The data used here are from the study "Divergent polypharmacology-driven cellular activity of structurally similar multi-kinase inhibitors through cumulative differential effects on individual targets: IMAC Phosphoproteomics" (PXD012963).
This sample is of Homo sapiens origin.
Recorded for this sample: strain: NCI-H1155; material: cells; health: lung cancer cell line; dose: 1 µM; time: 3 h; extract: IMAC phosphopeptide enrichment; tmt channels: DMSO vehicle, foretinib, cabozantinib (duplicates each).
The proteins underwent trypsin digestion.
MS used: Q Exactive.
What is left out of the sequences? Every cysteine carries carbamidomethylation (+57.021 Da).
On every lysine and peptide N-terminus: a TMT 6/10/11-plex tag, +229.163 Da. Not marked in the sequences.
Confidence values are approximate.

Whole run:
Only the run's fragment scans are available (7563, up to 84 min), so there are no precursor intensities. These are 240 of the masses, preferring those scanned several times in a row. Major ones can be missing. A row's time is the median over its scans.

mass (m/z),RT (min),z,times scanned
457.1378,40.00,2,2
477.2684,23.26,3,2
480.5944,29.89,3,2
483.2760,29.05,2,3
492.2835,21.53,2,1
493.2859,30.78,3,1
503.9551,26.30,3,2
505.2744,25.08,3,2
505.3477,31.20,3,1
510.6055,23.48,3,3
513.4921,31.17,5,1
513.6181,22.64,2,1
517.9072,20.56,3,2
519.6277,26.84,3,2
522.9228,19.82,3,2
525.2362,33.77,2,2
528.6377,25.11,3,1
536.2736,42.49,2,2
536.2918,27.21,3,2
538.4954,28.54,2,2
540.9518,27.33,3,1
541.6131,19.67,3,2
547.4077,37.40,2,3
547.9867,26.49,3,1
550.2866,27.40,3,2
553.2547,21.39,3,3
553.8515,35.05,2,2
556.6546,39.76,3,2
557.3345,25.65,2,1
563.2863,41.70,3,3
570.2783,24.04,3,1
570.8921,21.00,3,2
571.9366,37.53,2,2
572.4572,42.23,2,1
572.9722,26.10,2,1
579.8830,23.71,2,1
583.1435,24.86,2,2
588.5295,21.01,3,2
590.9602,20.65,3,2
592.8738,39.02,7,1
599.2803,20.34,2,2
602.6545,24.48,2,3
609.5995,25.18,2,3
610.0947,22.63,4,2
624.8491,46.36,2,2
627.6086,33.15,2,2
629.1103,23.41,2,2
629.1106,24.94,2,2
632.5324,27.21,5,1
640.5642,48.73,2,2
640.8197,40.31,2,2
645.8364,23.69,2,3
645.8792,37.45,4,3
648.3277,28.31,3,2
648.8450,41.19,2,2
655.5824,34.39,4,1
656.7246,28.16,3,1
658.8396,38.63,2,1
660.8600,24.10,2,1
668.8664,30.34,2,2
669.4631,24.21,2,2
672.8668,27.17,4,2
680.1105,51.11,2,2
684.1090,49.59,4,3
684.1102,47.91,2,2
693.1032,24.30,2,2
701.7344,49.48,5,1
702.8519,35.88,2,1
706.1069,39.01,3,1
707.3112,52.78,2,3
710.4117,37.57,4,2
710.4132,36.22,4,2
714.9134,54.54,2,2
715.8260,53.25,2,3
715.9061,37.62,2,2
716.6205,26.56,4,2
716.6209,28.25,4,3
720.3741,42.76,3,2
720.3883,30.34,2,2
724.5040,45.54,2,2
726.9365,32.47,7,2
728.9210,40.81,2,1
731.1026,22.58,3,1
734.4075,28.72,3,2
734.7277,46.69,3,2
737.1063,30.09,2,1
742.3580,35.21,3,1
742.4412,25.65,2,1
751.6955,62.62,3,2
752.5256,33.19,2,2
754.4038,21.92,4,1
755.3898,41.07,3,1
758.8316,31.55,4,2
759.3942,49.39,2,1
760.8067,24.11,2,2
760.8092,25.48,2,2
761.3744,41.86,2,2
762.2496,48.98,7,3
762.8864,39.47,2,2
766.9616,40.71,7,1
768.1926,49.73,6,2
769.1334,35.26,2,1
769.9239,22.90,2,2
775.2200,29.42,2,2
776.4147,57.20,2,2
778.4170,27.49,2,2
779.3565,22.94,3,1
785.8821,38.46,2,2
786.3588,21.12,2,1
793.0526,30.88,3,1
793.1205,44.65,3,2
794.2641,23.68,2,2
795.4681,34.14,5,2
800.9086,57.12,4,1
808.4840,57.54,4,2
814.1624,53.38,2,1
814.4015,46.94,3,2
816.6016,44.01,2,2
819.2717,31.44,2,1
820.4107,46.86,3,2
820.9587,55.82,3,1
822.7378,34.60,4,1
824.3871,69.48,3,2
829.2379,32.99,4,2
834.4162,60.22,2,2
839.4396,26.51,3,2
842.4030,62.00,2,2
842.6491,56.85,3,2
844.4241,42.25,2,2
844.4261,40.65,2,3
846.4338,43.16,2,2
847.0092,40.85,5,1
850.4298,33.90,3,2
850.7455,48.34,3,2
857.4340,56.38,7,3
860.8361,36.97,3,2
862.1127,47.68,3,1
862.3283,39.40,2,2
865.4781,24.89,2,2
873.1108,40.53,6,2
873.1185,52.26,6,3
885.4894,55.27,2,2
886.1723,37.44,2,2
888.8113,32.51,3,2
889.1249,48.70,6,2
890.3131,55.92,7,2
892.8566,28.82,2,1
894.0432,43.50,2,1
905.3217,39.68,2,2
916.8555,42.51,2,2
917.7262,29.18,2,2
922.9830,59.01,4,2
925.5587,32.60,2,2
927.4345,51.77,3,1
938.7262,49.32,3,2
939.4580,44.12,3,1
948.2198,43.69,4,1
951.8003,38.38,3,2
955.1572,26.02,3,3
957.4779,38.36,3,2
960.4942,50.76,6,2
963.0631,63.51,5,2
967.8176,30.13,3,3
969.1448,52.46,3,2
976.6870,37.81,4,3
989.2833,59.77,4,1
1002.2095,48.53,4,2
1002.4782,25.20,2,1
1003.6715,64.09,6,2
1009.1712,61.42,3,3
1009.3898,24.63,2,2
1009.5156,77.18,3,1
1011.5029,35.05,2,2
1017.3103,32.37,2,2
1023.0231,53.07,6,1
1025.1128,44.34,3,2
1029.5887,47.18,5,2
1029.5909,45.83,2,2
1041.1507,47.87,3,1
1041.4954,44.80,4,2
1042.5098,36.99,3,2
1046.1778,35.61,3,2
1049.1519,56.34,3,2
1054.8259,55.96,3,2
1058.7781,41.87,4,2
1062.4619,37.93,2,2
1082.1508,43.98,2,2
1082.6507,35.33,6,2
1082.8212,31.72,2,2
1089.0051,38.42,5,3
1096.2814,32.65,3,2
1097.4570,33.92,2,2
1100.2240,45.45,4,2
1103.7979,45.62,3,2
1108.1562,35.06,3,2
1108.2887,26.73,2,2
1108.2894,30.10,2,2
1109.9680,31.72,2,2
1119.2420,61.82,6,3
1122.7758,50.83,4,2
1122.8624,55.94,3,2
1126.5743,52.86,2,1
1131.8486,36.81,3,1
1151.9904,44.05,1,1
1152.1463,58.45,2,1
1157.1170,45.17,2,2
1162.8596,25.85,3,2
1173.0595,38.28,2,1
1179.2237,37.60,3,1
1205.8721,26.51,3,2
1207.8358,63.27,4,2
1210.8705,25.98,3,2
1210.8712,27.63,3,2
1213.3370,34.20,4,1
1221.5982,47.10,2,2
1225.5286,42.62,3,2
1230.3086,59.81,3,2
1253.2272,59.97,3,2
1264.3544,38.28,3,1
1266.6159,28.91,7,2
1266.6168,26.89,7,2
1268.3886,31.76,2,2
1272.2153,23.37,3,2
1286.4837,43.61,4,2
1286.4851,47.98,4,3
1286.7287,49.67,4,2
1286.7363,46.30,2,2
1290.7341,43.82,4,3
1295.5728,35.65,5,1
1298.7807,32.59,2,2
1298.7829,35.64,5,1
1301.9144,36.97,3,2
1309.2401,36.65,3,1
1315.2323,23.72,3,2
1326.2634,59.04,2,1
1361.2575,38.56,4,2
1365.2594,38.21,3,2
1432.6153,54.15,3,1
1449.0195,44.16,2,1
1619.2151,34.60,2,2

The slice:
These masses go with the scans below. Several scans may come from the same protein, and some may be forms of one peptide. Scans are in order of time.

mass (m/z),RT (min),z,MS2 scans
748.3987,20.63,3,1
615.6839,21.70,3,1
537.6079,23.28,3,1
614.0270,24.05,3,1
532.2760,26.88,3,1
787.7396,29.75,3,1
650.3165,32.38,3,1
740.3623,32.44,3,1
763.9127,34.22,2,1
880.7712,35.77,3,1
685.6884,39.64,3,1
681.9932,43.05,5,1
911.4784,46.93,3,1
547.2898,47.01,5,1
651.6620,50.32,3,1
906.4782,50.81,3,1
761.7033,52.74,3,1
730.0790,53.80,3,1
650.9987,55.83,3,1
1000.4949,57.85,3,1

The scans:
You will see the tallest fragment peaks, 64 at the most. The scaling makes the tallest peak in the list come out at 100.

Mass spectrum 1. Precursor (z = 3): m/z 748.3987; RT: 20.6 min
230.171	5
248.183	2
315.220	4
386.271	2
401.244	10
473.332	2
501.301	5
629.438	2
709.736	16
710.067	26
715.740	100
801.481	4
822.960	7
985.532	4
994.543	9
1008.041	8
Match: RDS(+79.97)SGGTKDGDRPK 0.40; alternatively RDSS(+79.97)GGTKDGDRPK 0.35; alternatively RDSSGGT(+79.97)KDGDRPK 0.15
Peak assignments under the best match:
230.17: intact tag
315.22: y3^2
386.27: b1
401.24: y5^2
473.33: y2
501.30: b2
629.44: y3
715.74: precursor-H3PO4^3
801.48: y5
822.96: y12-H3PO4^2

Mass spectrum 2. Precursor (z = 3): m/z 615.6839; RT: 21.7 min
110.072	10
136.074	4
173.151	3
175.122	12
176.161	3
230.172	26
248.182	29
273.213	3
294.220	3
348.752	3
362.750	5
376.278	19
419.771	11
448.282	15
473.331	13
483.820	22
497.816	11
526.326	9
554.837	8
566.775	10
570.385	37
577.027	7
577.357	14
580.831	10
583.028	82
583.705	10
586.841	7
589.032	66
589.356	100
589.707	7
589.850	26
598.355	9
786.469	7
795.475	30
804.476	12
Match: KHNGVGGS(+79.97)PPK 0.99
Peak assignments:
110.07: imm H
230.17: intact tag
294.22: b1^2
362.75: b2^2
376.28: y1
419.77: b3^2
448.28: b4^2
473.33: y2
497.82: b5^2
526.33: b6^2
554.84: b7^2
570.39: y3
580.83: y10-H3PO4^2
583.03: precursor-H3PO4^3

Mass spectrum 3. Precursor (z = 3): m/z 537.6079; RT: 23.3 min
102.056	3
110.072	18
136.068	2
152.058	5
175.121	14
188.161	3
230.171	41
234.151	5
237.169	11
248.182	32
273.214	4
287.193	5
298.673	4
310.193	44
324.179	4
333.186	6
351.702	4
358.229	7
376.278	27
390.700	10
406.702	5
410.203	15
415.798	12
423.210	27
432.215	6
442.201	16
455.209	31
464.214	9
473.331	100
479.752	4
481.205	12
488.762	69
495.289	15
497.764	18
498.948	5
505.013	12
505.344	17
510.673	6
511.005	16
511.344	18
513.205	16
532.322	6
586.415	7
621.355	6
Match: QHTS(+79.97)M(+15.99)DLPK 0.85; alternatively QHT(+79.97)SM(+15.99)DLPK 0.15
Peak assignments under the best match:
110.07: imm H
230.17: intact tag
237.17: y2^2
298.67: b3^2
333.19: b4-H3PO4^2
358.23: b1
376.28: y1
406.70: b5-H3PO4^2
464.21: b6-H3PO4^2
473.33: y2
495.29: b2
513.21: b6^2
586.42: y3

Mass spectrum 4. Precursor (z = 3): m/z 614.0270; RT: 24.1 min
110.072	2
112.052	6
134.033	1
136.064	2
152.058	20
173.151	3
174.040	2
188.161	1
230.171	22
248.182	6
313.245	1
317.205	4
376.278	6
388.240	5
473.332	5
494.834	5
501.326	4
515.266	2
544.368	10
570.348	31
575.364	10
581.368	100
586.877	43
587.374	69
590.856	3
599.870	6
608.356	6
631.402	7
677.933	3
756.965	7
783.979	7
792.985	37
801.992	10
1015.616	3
Match: SALS(+79.97)PSKSPAK 0.99
Peak assignments:
230.17: intact tag
317.21: b1
376.28: y1
388.24: b2
473.33: a3
494.83: y5^2
501.33: b3
544.37: y3
570.35: b4-H3PO4
581.37: precursor-H3PO4^3
586.88: y7^2
599.87: b8-H3PO4^2
608.36: precursor-NH3^3
631.40: y4
677.93: y9-H3PO4^2

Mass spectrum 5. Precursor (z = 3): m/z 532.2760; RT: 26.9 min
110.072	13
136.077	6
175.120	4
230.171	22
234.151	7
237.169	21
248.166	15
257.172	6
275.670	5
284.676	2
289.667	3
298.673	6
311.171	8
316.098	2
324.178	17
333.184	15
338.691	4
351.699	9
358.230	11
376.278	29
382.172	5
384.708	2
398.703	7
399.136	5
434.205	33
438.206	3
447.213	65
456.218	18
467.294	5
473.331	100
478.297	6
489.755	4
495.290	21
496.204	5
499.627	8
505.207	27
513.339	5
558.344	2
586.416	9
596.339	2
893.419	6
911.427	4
Against scan 3, the neutral mass is about 16.00 Da lighter. The peaks in common include scan 3's b1, b2, b3^2, y1, y2, y2^2 and y3. Shifted by that mass, divided by the ion's charge: scan 3's b6^2 to 505.21.
Match: QHTS(+79.97)MDLPK 0.98
Peak assignments:
110.07: imm H
230.17: intact tag
237.17: y2^2
289.67: b3-H2O^2
298.67: b3^2
333.18: b4-H3PO4^2
358.23: b1
376.28: y1
382.17: b4^2
398.70: b5-H3PO4^2
456.22: b6-H3PO4^2
467.29: a2
473.33: y2
495.29: b2
496.20: b6-H2O^2
505.21: b6^2
586.42: y3
596.34: b3
911.43: b6-H3PO4

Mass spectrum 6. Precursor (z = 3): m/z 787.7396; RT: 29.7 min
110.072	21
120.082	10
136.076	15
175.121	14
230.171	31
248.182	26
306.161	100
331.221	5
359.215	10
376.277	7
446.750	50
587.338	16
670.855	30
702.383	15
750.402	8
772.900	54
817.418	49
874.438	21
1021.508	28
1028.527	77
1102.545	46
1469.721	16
Match: ETLEDGFPVHDGKGDMR 0.99
Peak assignments:
110.07: imm H
120.08: imm F
175.12: y1
230.17: intact tag
306.16: y2
331.22: a1
359.22: b1
446.75: y6^2
587.34: internal-DGKG
670.86: y10^2
772.90: y12^2
817.42: b5
874.44: b6
1021.51: b7
1028.53: b15^2
1469.72: b11

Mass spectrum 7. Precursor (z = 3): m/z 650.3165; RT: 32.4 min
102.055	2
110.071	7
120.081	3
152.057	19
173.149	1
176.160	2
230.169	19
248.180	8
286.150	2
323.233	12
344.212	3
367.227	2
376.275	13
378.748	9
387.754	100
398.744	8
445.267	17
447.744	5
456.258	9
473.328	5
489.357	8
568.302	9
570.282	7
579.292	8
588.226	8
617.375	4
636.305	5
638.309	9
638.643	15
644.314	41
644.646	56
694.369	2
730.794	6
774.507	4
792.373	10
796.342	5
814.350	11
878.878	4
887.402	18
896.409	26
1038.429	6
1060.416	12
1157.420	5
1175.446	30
Match: NFGEDMDDERLK + a sodium ion in place of a proton (+21.982 Da) (site open) 0.90
Peak assignments:
102.06: imm E
120.08: imm F
230.17: intact tag
286.15: internal-ER
323.23: y3^2
344.21: b1
376.28: y1
378.75: y4-H2O^2
387.75: y4^2
445.27: y5^2
489.36: y2
568.30: y7^2
644.31: precursor-H2O^3
644.65: precursor-NH3^3
730.79: b10^2
774.51: y4
796.34: b5-H2O
814.35: b5
1060.42: b7
1175.45: b8

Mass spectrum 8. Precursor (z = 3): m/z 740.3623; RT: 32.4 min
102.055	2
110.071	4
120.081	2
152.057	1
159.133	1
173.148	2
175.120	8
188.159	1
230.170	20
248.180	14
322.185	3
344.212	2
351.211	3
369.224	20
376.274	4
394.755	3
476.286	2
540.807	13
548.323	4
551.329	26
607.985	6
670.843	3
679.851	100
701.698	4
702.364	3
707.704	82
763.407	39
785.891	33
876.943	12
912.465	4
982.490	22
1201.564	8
Match: NSKYEYDPDIS(+79.97)PPR 0.99
Peak assignments:
102.06: imm E
175.12: y1
230.17: intact tag
344.21: b1
351.21: y3-H2O
369.22: y3
394.76: b3^2
476.29: b4^2
540.81: b5^2
551.33: y5-H3PO4
670.84: b7-H2O^2
679.85: b7^2
707.70: precursor-H3PO4^3
763.41: y7-H3PO4
785.89: b9^2
876.94: b11-H3PO4^2

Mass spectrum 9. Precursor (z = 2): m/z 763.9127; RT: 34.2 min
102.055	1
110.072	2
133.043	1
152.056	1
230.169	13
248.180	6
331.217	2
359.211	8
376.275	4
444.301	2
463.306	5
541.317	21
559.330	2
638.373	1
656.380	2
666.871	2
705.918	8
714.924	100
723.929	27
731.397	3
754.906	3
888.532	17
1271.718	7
Match: ELS(+79.97)PAGSISK 0.70; alternatively ELSPAGS(+79.97)ISK 0.30
Peak assignments under the best match:
102.06: imm E
230.17: intact tag
331.22: a1
359.21: b1
376.28: y1
444.30: a2
463.31: y2
541.32: b3-H3PO4
638.37: b4-H3PO4
714.92: precursor-H3PO4^2
754.91: precursor-H2O^2
888.53: y7

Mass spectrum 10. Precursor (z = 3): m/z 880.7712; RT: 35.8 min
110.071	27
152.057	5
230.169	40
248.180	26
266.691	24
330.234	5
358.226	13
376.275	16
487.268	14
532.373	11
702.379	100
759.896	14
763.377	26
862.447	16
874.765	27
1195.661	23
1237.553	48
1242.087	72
Match: QEFEVMEDHAGTYGLGDRK 0.99
Peak assignments:
110.07: imm H
230.17: intact tag
266.69: y2^2
330.23: a1
358.23: b1
376.28: y1
487.27: b2
532.37: y2
702.38: y11^2
759.90: y12^2
763.38: b4
862.45: b5
874.77: precursor-H2O^3
1195.66: y9
1237.55: b8

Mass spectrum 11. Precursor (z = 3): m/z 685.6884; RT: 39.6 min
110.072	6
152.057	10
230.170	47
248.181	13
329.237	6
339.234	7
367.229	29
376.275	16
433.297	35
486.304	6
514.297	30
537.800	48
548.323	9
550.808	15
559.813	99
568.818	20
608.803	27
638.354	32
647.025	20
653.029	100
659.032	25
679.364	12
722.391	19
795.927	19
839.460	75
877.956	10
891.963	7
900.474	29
Match: HFPLDLRTS(+79.97)MDGK 0.65; alternatively HFPLDLRT(+79.97)SMDGK 0.30
Peak assignments under the best match:
110.07: imm H
230.17: intact tag
339.23: a1
367.23: b1
376.28: y1
433.30: y2
486.30: a2
514.30: b2
548.32: y3
559.81: y8-H3PO4^2
608.80: y8^2
653.03: precursor-H3PO4^3
679.36: y4
722.39: y11-H3PO4^2
795.93: y12-H3PO4^2
839.46: b5

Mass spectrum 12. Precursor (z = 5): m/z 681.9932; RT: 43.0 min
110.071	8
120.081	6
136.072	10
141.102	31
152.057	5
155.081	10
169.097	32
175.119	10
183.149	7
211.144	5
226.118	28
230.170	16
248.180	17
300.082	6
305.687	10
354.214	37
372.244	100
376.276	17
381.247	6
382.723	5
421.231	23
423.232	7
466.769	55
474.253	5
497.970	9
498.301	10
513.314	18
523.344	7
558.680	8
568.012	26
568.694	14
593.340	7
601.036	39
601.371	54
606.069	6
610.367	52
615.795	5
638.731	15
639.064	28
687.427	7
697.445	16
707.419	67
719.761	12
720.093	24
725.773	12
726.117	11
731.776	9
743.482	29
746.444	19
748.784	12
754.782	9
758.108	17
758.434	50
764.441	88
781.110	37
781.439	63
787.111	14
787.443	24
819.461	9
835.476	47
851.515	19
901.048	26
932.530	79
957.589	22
Match: SKS(+79.97)PPKVPIVIQDDSLPAGPPPQIR isolated at M+2 0.85; alternatively S(+79.97)KSPPKVPIVIQDDSLPAGPPPQIR isolated at M+2 0.15
Peak assignments under the best match:
141.10: internal-PA-CO
155.08: internal-GP
169.10: internal-PA
175.12: y1
183.15: internal-PI-CO
211.14: internal-PI
226.12: internal-PQ
230.17: intact tag
305.69: y5^2
354.21: y6^2
372.24: b3-H3PO4^2
382.72: y7^2
421.23: b3^2
466.77: y9^2
497.97: b7^3
498.30: b7^3+i
513.31: y4
568.01: b9^3
593.34: y5-NH3
601.04: b10^3
601.37: b10^3+i
610.37: y5
638.73: b11^3
639.06: b11^3+i
707.42: y6
719.76: b13^3
720.09: b13^3+i
743.48: b3-H3PO4
746.44: b7^2
758.11: b14^3
764.44: y7
787.11: b15^3
787.44: b15^3+i
835.48: y8
851.52: b9^2
901.05: b10^2
932.53: y9
957.59: b11^2

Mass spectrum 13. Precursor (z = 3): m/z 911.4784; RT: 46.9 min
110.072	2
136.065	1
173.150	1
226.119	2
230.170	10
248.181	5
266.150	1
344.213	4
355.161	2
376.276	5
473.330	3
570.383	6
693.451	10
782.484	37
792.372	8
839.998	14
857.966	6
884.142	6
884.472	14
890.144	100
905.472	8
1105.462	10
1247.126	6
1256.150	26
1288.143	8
Match: NFGEDM(+15.99)DDERLKDLFGK 0.90
Peak assignments:
230.17: intact tag
344.21: b1
376.28: y1
693.45: y4
782.48: y9^2
792.37: b5
840.00: y10^2
890.14: precursor-CH4SO^3
905.47: precursor-H2O^3
1105.46: b8-CH4SO

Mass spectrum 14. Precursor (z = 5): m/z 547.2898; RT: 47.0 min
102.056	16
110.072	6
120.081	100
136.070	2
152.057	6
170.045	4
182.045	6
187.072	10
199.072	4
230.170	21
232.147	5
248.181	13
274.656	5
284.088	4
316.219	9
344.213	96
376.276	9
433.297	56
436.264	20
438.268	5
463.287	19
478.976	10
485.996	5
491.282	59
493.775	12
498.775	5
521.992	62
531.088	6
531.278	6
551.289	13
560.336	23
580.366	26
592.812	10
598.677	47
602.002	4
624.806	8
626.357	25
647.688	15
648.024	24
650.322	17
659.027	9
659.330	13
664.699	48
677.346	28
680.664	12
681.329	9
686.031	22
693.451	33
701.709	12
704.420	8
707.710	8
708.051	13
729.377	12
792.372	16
The same neutral mass as scan 13, in a different charge state and at about the same time. Recurring here: that scan's b1, b5, y1 and y4.
Match: NFGEDM(+15.99)DDERLKDLFGK 0.99
Peak assignments:
102.06: imm E
120.08: imm F
187.07: internal-GE
230.17: intact tag
316.22: a1
344.21: b1
376.28: y1
433.30: y2
463.29: a2
478.98: y8^3
491.28: b2
521.99: y9^3
531.28: b3-NH3
560.34: y10^3
580.37: y3
598.68: y11^3
647.69: y12^3
648.02: y12^3+i
659.33: b4-H2O
677.35: b4
680.66: b13^3
686.03: y13^3
693.45: y4
792.37: b5

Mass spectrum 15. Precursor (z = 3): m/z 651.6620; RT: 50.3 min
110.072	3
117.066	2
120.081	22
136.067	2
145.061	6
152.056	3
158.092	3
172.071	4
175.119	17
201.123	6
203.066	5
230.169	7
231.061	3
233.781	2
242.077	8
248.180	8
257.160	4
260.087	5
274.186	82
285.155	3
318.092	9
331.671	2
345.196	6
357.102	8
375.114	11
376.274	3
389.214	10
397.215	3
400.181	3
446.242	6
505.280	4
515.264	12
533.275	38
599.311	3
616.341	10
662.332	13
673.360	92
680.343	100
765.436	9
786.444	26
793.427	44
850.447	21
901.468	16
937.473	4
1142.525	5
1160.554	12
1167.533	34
Match: DTSFLGSDDIGNIDVR 0.99
Peak assignments:
117.07: internal-GS-CO
120.08: imm F
145.06: internal-GS
158.09: y1-NH3
172.07: internal-GN
175.12: y1
203.07: internal-SD
230.17: intact tag
231.06: internal-DD
242.08: internal-GSD-H2O
257.16: y2-NH3
260.09: internal-GSD
274.19: y2
285.16: internal-IGN
318.09: internal-SDD
345.20: b1
375.11: internal-GSDD
389.21: y3
400.18: internal-DIGN
446.24: b2
505.28: a3
515.26: b3-H2O
533.28: b3
599.31: y5-NH3
616.34: y5
662.33: b4-H2O
673.36: y6
680.34: b4
765.44: a5
786.44: y7
793.43: b5
850.45: b6
901.47: y8
937.47: b7
1160.55: y11
1167.53: b9

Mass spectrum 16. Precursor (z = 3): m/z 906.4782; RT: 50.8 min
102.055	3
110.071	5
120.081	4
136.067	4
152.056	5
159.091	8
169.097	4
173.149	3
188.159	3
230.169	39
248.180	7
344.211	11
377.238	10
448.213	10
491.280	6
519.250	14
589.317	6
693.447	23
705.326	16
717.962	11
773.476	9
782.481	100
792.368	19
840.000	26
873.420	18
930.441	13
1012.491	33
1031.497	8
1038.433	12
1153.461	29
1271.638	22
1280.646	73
Match: NFGEDMDDERLKDLFGK isolated at M+1 0.90
Peak assignments:
102.06: imm E
120.08: imm F
230.17: intact tag
344.21: b1
491.28: b2
693.45: y4
717.96: y8^2
773.48: y9-H2O^2
782.48: y9^2
792.37: b5
840.00: y10^2
1012.49: b13^2
1038.43: b7
1153.46: b8

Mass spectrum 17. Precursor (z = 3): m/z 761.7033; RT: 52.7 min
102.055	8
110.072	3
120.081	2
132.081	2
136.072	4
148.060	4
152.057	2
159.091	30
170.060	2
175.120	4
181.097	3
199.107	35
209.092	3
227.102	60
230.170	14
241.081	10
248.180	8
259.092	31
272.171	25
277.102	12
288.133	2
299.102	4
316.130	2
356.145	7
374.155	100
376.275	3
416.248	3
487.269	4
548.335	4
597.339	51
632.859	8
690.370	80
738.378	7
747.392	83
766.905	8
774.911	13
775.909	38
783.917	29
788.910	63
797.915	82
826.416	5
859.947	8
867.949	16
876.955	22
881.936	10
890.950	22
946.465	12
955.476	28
Match: WKGFTDADNTWEPEE 0.99
Peak assignments:
102.06: imm E
120.08: imm F
148.06: y1
159.09: imm W
199.11: internal-EP-CO
209.09: internal-EP-H2O
227.10: internal-EP
230.17: intact tag
259.09: y2-H2O
277.10: y2
288.13: internal-TW
316.13: internal-WE
356.15: y3-H2O
374.16: y3
416.25: b1
597.34: b6^2
632.86: b7^2
690.37: b8^2
747.39: b9^2
788.91: b10-H2O^2
797.92: b10^2
890.95: b11^2
946.47: b12-H2O^2
955.48: b12^2

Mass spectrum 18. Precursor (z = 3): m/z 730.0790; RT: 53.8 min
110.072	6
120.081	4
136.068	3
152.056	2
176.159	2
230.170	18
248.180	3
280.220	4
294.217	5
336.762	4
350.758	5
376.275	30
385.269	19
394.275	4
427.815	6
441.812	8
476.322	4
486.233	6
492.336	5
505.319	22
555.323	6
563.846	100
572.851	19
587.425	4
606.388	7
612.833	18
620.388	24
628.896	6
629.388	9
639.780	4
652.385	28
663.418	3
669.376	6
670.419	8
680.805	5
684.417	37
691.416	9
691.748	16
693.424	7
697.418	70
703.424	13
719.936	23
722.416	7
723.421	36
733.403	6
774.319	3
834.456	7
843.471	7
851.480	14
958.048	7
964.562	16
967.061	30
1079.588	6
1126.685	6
Match: KIS(+79.97)LEDIQAFEK 0.99
Peak assignments:
120.08: imm F
230.17: intact tag
294.22: b1^2
350.76: b2^2
376.28: y1
385.27: b3-H3PO4^2
441.81: b4-H3PO4^2
505.32: y2
555.32: b5^2
563.85: b6-H3PO4^2
587.43: b1
612.83: b6^2
620.39: b7-H3PO4^2
652.39: y3
669.38: b7^2
684.42: b8-H3PO4^2
697.42: precursor-H3PO4^3
719.94: b9-H3PO4^2
723.42: y4
733.40: b8^2
834.46: y5-NH3
851.48: y5
964.56: y6
1079.59: y7
1126.69: b6-H3PO4

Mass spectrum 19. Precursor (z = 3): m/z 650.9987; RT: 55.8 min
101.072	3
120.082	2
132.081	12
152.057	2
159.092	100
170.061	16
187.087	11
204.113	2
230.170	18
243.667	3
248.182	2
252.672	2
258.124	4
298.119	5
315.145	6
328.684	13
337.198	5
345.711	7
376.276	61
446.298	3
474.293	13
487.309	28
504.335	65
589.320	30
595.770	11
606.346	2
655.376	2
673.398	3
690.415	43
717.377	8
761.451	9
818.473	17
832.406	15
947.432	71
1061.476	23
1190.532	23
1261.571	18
Match: PFDQDDWGAWQK 0.99
Peak assignments:
101.07: imm Q
120.08: imm F
159.09: imm W
230.17: intact tag
252.67: y2^2
258.12: internal-AW
315.15: internal-WQ
337.20: y3-NH3^2
345.71: y3^2
376.28: y1
446.30: a2
474.29: b2
487.31: y2-NH3
504.34: y2
589.32: b3
690.42: y3
717.38: b4
761.45: y4
818.47: y5
832.41: b5
947.43: b6
1190.53: b8
1261.57: b9

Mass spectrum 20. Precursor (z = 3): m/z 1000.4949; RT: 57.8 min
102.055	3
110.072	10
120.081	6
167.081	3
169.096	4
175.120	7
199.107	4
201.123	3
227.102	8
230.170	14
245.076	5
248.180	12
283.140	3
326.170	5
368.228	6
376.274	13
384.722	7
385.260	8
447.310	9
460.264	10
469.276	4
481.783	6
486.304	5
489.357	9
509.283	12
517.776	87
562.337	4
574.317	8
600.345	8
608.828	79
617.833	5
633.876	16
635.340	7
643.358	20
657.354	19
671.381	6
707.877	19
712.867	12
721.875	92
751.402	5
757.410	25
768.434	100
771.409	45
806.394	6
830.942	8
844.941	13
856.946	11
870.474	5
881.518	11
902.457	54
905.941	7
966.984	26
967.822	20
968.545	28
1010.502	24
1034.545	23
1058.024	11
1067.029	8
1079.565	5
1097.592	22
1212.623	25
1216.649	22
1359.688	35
Match: RVTFGEDLS(+79.97)PEVFDESLPANTPLR isolated at M+1 0.99
Peak assignments:
102.06: imm E
120.08: imm F
169.10: internal-PA
175.12: y1
199.11: internal-TP
201.12: internal-VT
227.10: internal-PE
230.17: intact tag
245.08: internal-ED
283.14: internal-PAN
326.17: internal-PEV
368.23: y3-NH3
384.72: y7^2
460.26: b6^2
469.28: y4-NH3
486.30: y4
517.78: b7^2
574.32: b8^2
600.35: y5
608.83: b9-H3PO4^2
657.35: b10-H3PO4^2
671.38: y6
721.88: b11-H3PO4^2
751.40: y7-NH3
768.43: y7
771.41: b12-H3PO4^2
844.94: b13-H3PO4^2
881.52: y8
902.46: b14-H3PO4^2
966.98: b15-H3PO4^2
968.55: y9
1010.50: b16-H3PO4^2
1034.55: b7
1067.03: b17-H3PO4^2
1097.59: y10
1212.62: y11
1216.65: b9-H3PO4
1359.69: y12

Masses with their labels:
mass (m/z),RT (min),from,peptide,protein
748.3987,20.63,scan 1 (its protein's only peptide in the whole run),RDS(+79.97)SGGTKDGDRPK (site uncertain),PRKAB1 (rests on one peptide)
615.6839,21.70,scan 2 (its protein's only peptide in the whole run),KHNGVGGS(+79.97)PPK,SIN3A (rests on one peptide)
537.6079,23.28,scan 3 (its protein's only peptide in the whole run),QHTS(+79.97)M(+15.99)DLPK (site uncertain),RBM10 (rests on one peptide)
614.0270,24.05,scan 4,SALS(+79.97)PSKSPAK,RANBP2 (or a close relative)
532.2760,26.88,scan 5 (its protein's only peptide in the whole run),QHTS(+79.97)MDLPK,RBM10 (rests on one peptide)
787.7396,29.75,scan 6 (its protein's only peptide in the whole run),ETLEDGFPVHDGKGDMR,HMOX2 (rests on one peptide)
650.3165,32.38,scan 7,NFGEDMDDERLK with a sodium ion in place of a proton (+21.982 Da) (unlocalised),PABPC1 (or a close relative)
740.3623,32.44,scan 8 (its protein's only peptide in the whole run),NSKYEYDPDIS(+79.97)PPR,BUD13 (rests on one peptide)
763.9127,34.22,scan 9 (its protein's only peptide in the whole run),ELS(+79.97)PAGSISK (site uncertain),PARN (rests on one peptide)
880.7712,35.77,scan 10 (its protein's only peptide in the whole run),QEFEVMEDHAGTYGLGDRK,MAPT (rests on one peptide)
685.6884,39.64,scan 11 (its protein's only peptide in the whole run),HFPLDLRTS(+79.97)MDGK (site uncertain),AMPD2 (rests on one peptide)
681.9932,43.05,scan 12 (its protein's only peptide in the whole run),SKS(+79.97)PPKVPIVIQDDSLPAGPPPQIR isolated at M+2 (site uncertain),SZRD1 (rests on one peptide)
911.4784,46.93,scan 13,NFGEDM(+15.99)DDERLKDLFGK,PABPC1 (or a close relative)
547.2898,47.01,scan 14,NFGEDM(+15.99)DDERLKDLFGK,PABPC1 (or a close relative)
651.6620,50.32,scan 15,DTSFLGSDDIGNIDVR,RANBP2
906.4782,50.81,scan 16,NFGEDMDDERLKDLFGK isolated at M+1,PABPC1 (or a close relative)
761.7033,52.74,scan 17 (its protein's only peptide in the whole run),WKGFTDADNTWEPEE,CBX3 (rests on one peptide)
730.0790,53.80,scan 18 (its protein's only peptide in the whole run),KIS(+79.97)LEDIQAFEK,DNAJC9 (rests on one peptide)
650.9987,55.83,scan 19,PFDQDDWGAWQK,ENO1
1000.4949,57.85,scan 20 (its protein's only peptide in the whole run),RVTFGEDLS(+79.97)PEVFDESLPANTPLR isolated at M+1,CDCA2 (rests on one peptide)

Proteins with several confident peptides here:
- Scans 4 and 15: 2 peptides of E3 SUMO-protein ligase RanBP2 (RANBP2, P49792). These scans cover residues 397-412 and 2273-2283 of its 3224 residues. 1 of the peptides could also come from a close relative.
- Scans 7, 13, 14 and 16: 2 peptides of Polyadenylate-binding protein 1 (PABPC1, P11940). These scans cover residues 197-213 of its 636 residues. Each could also come from a close relative.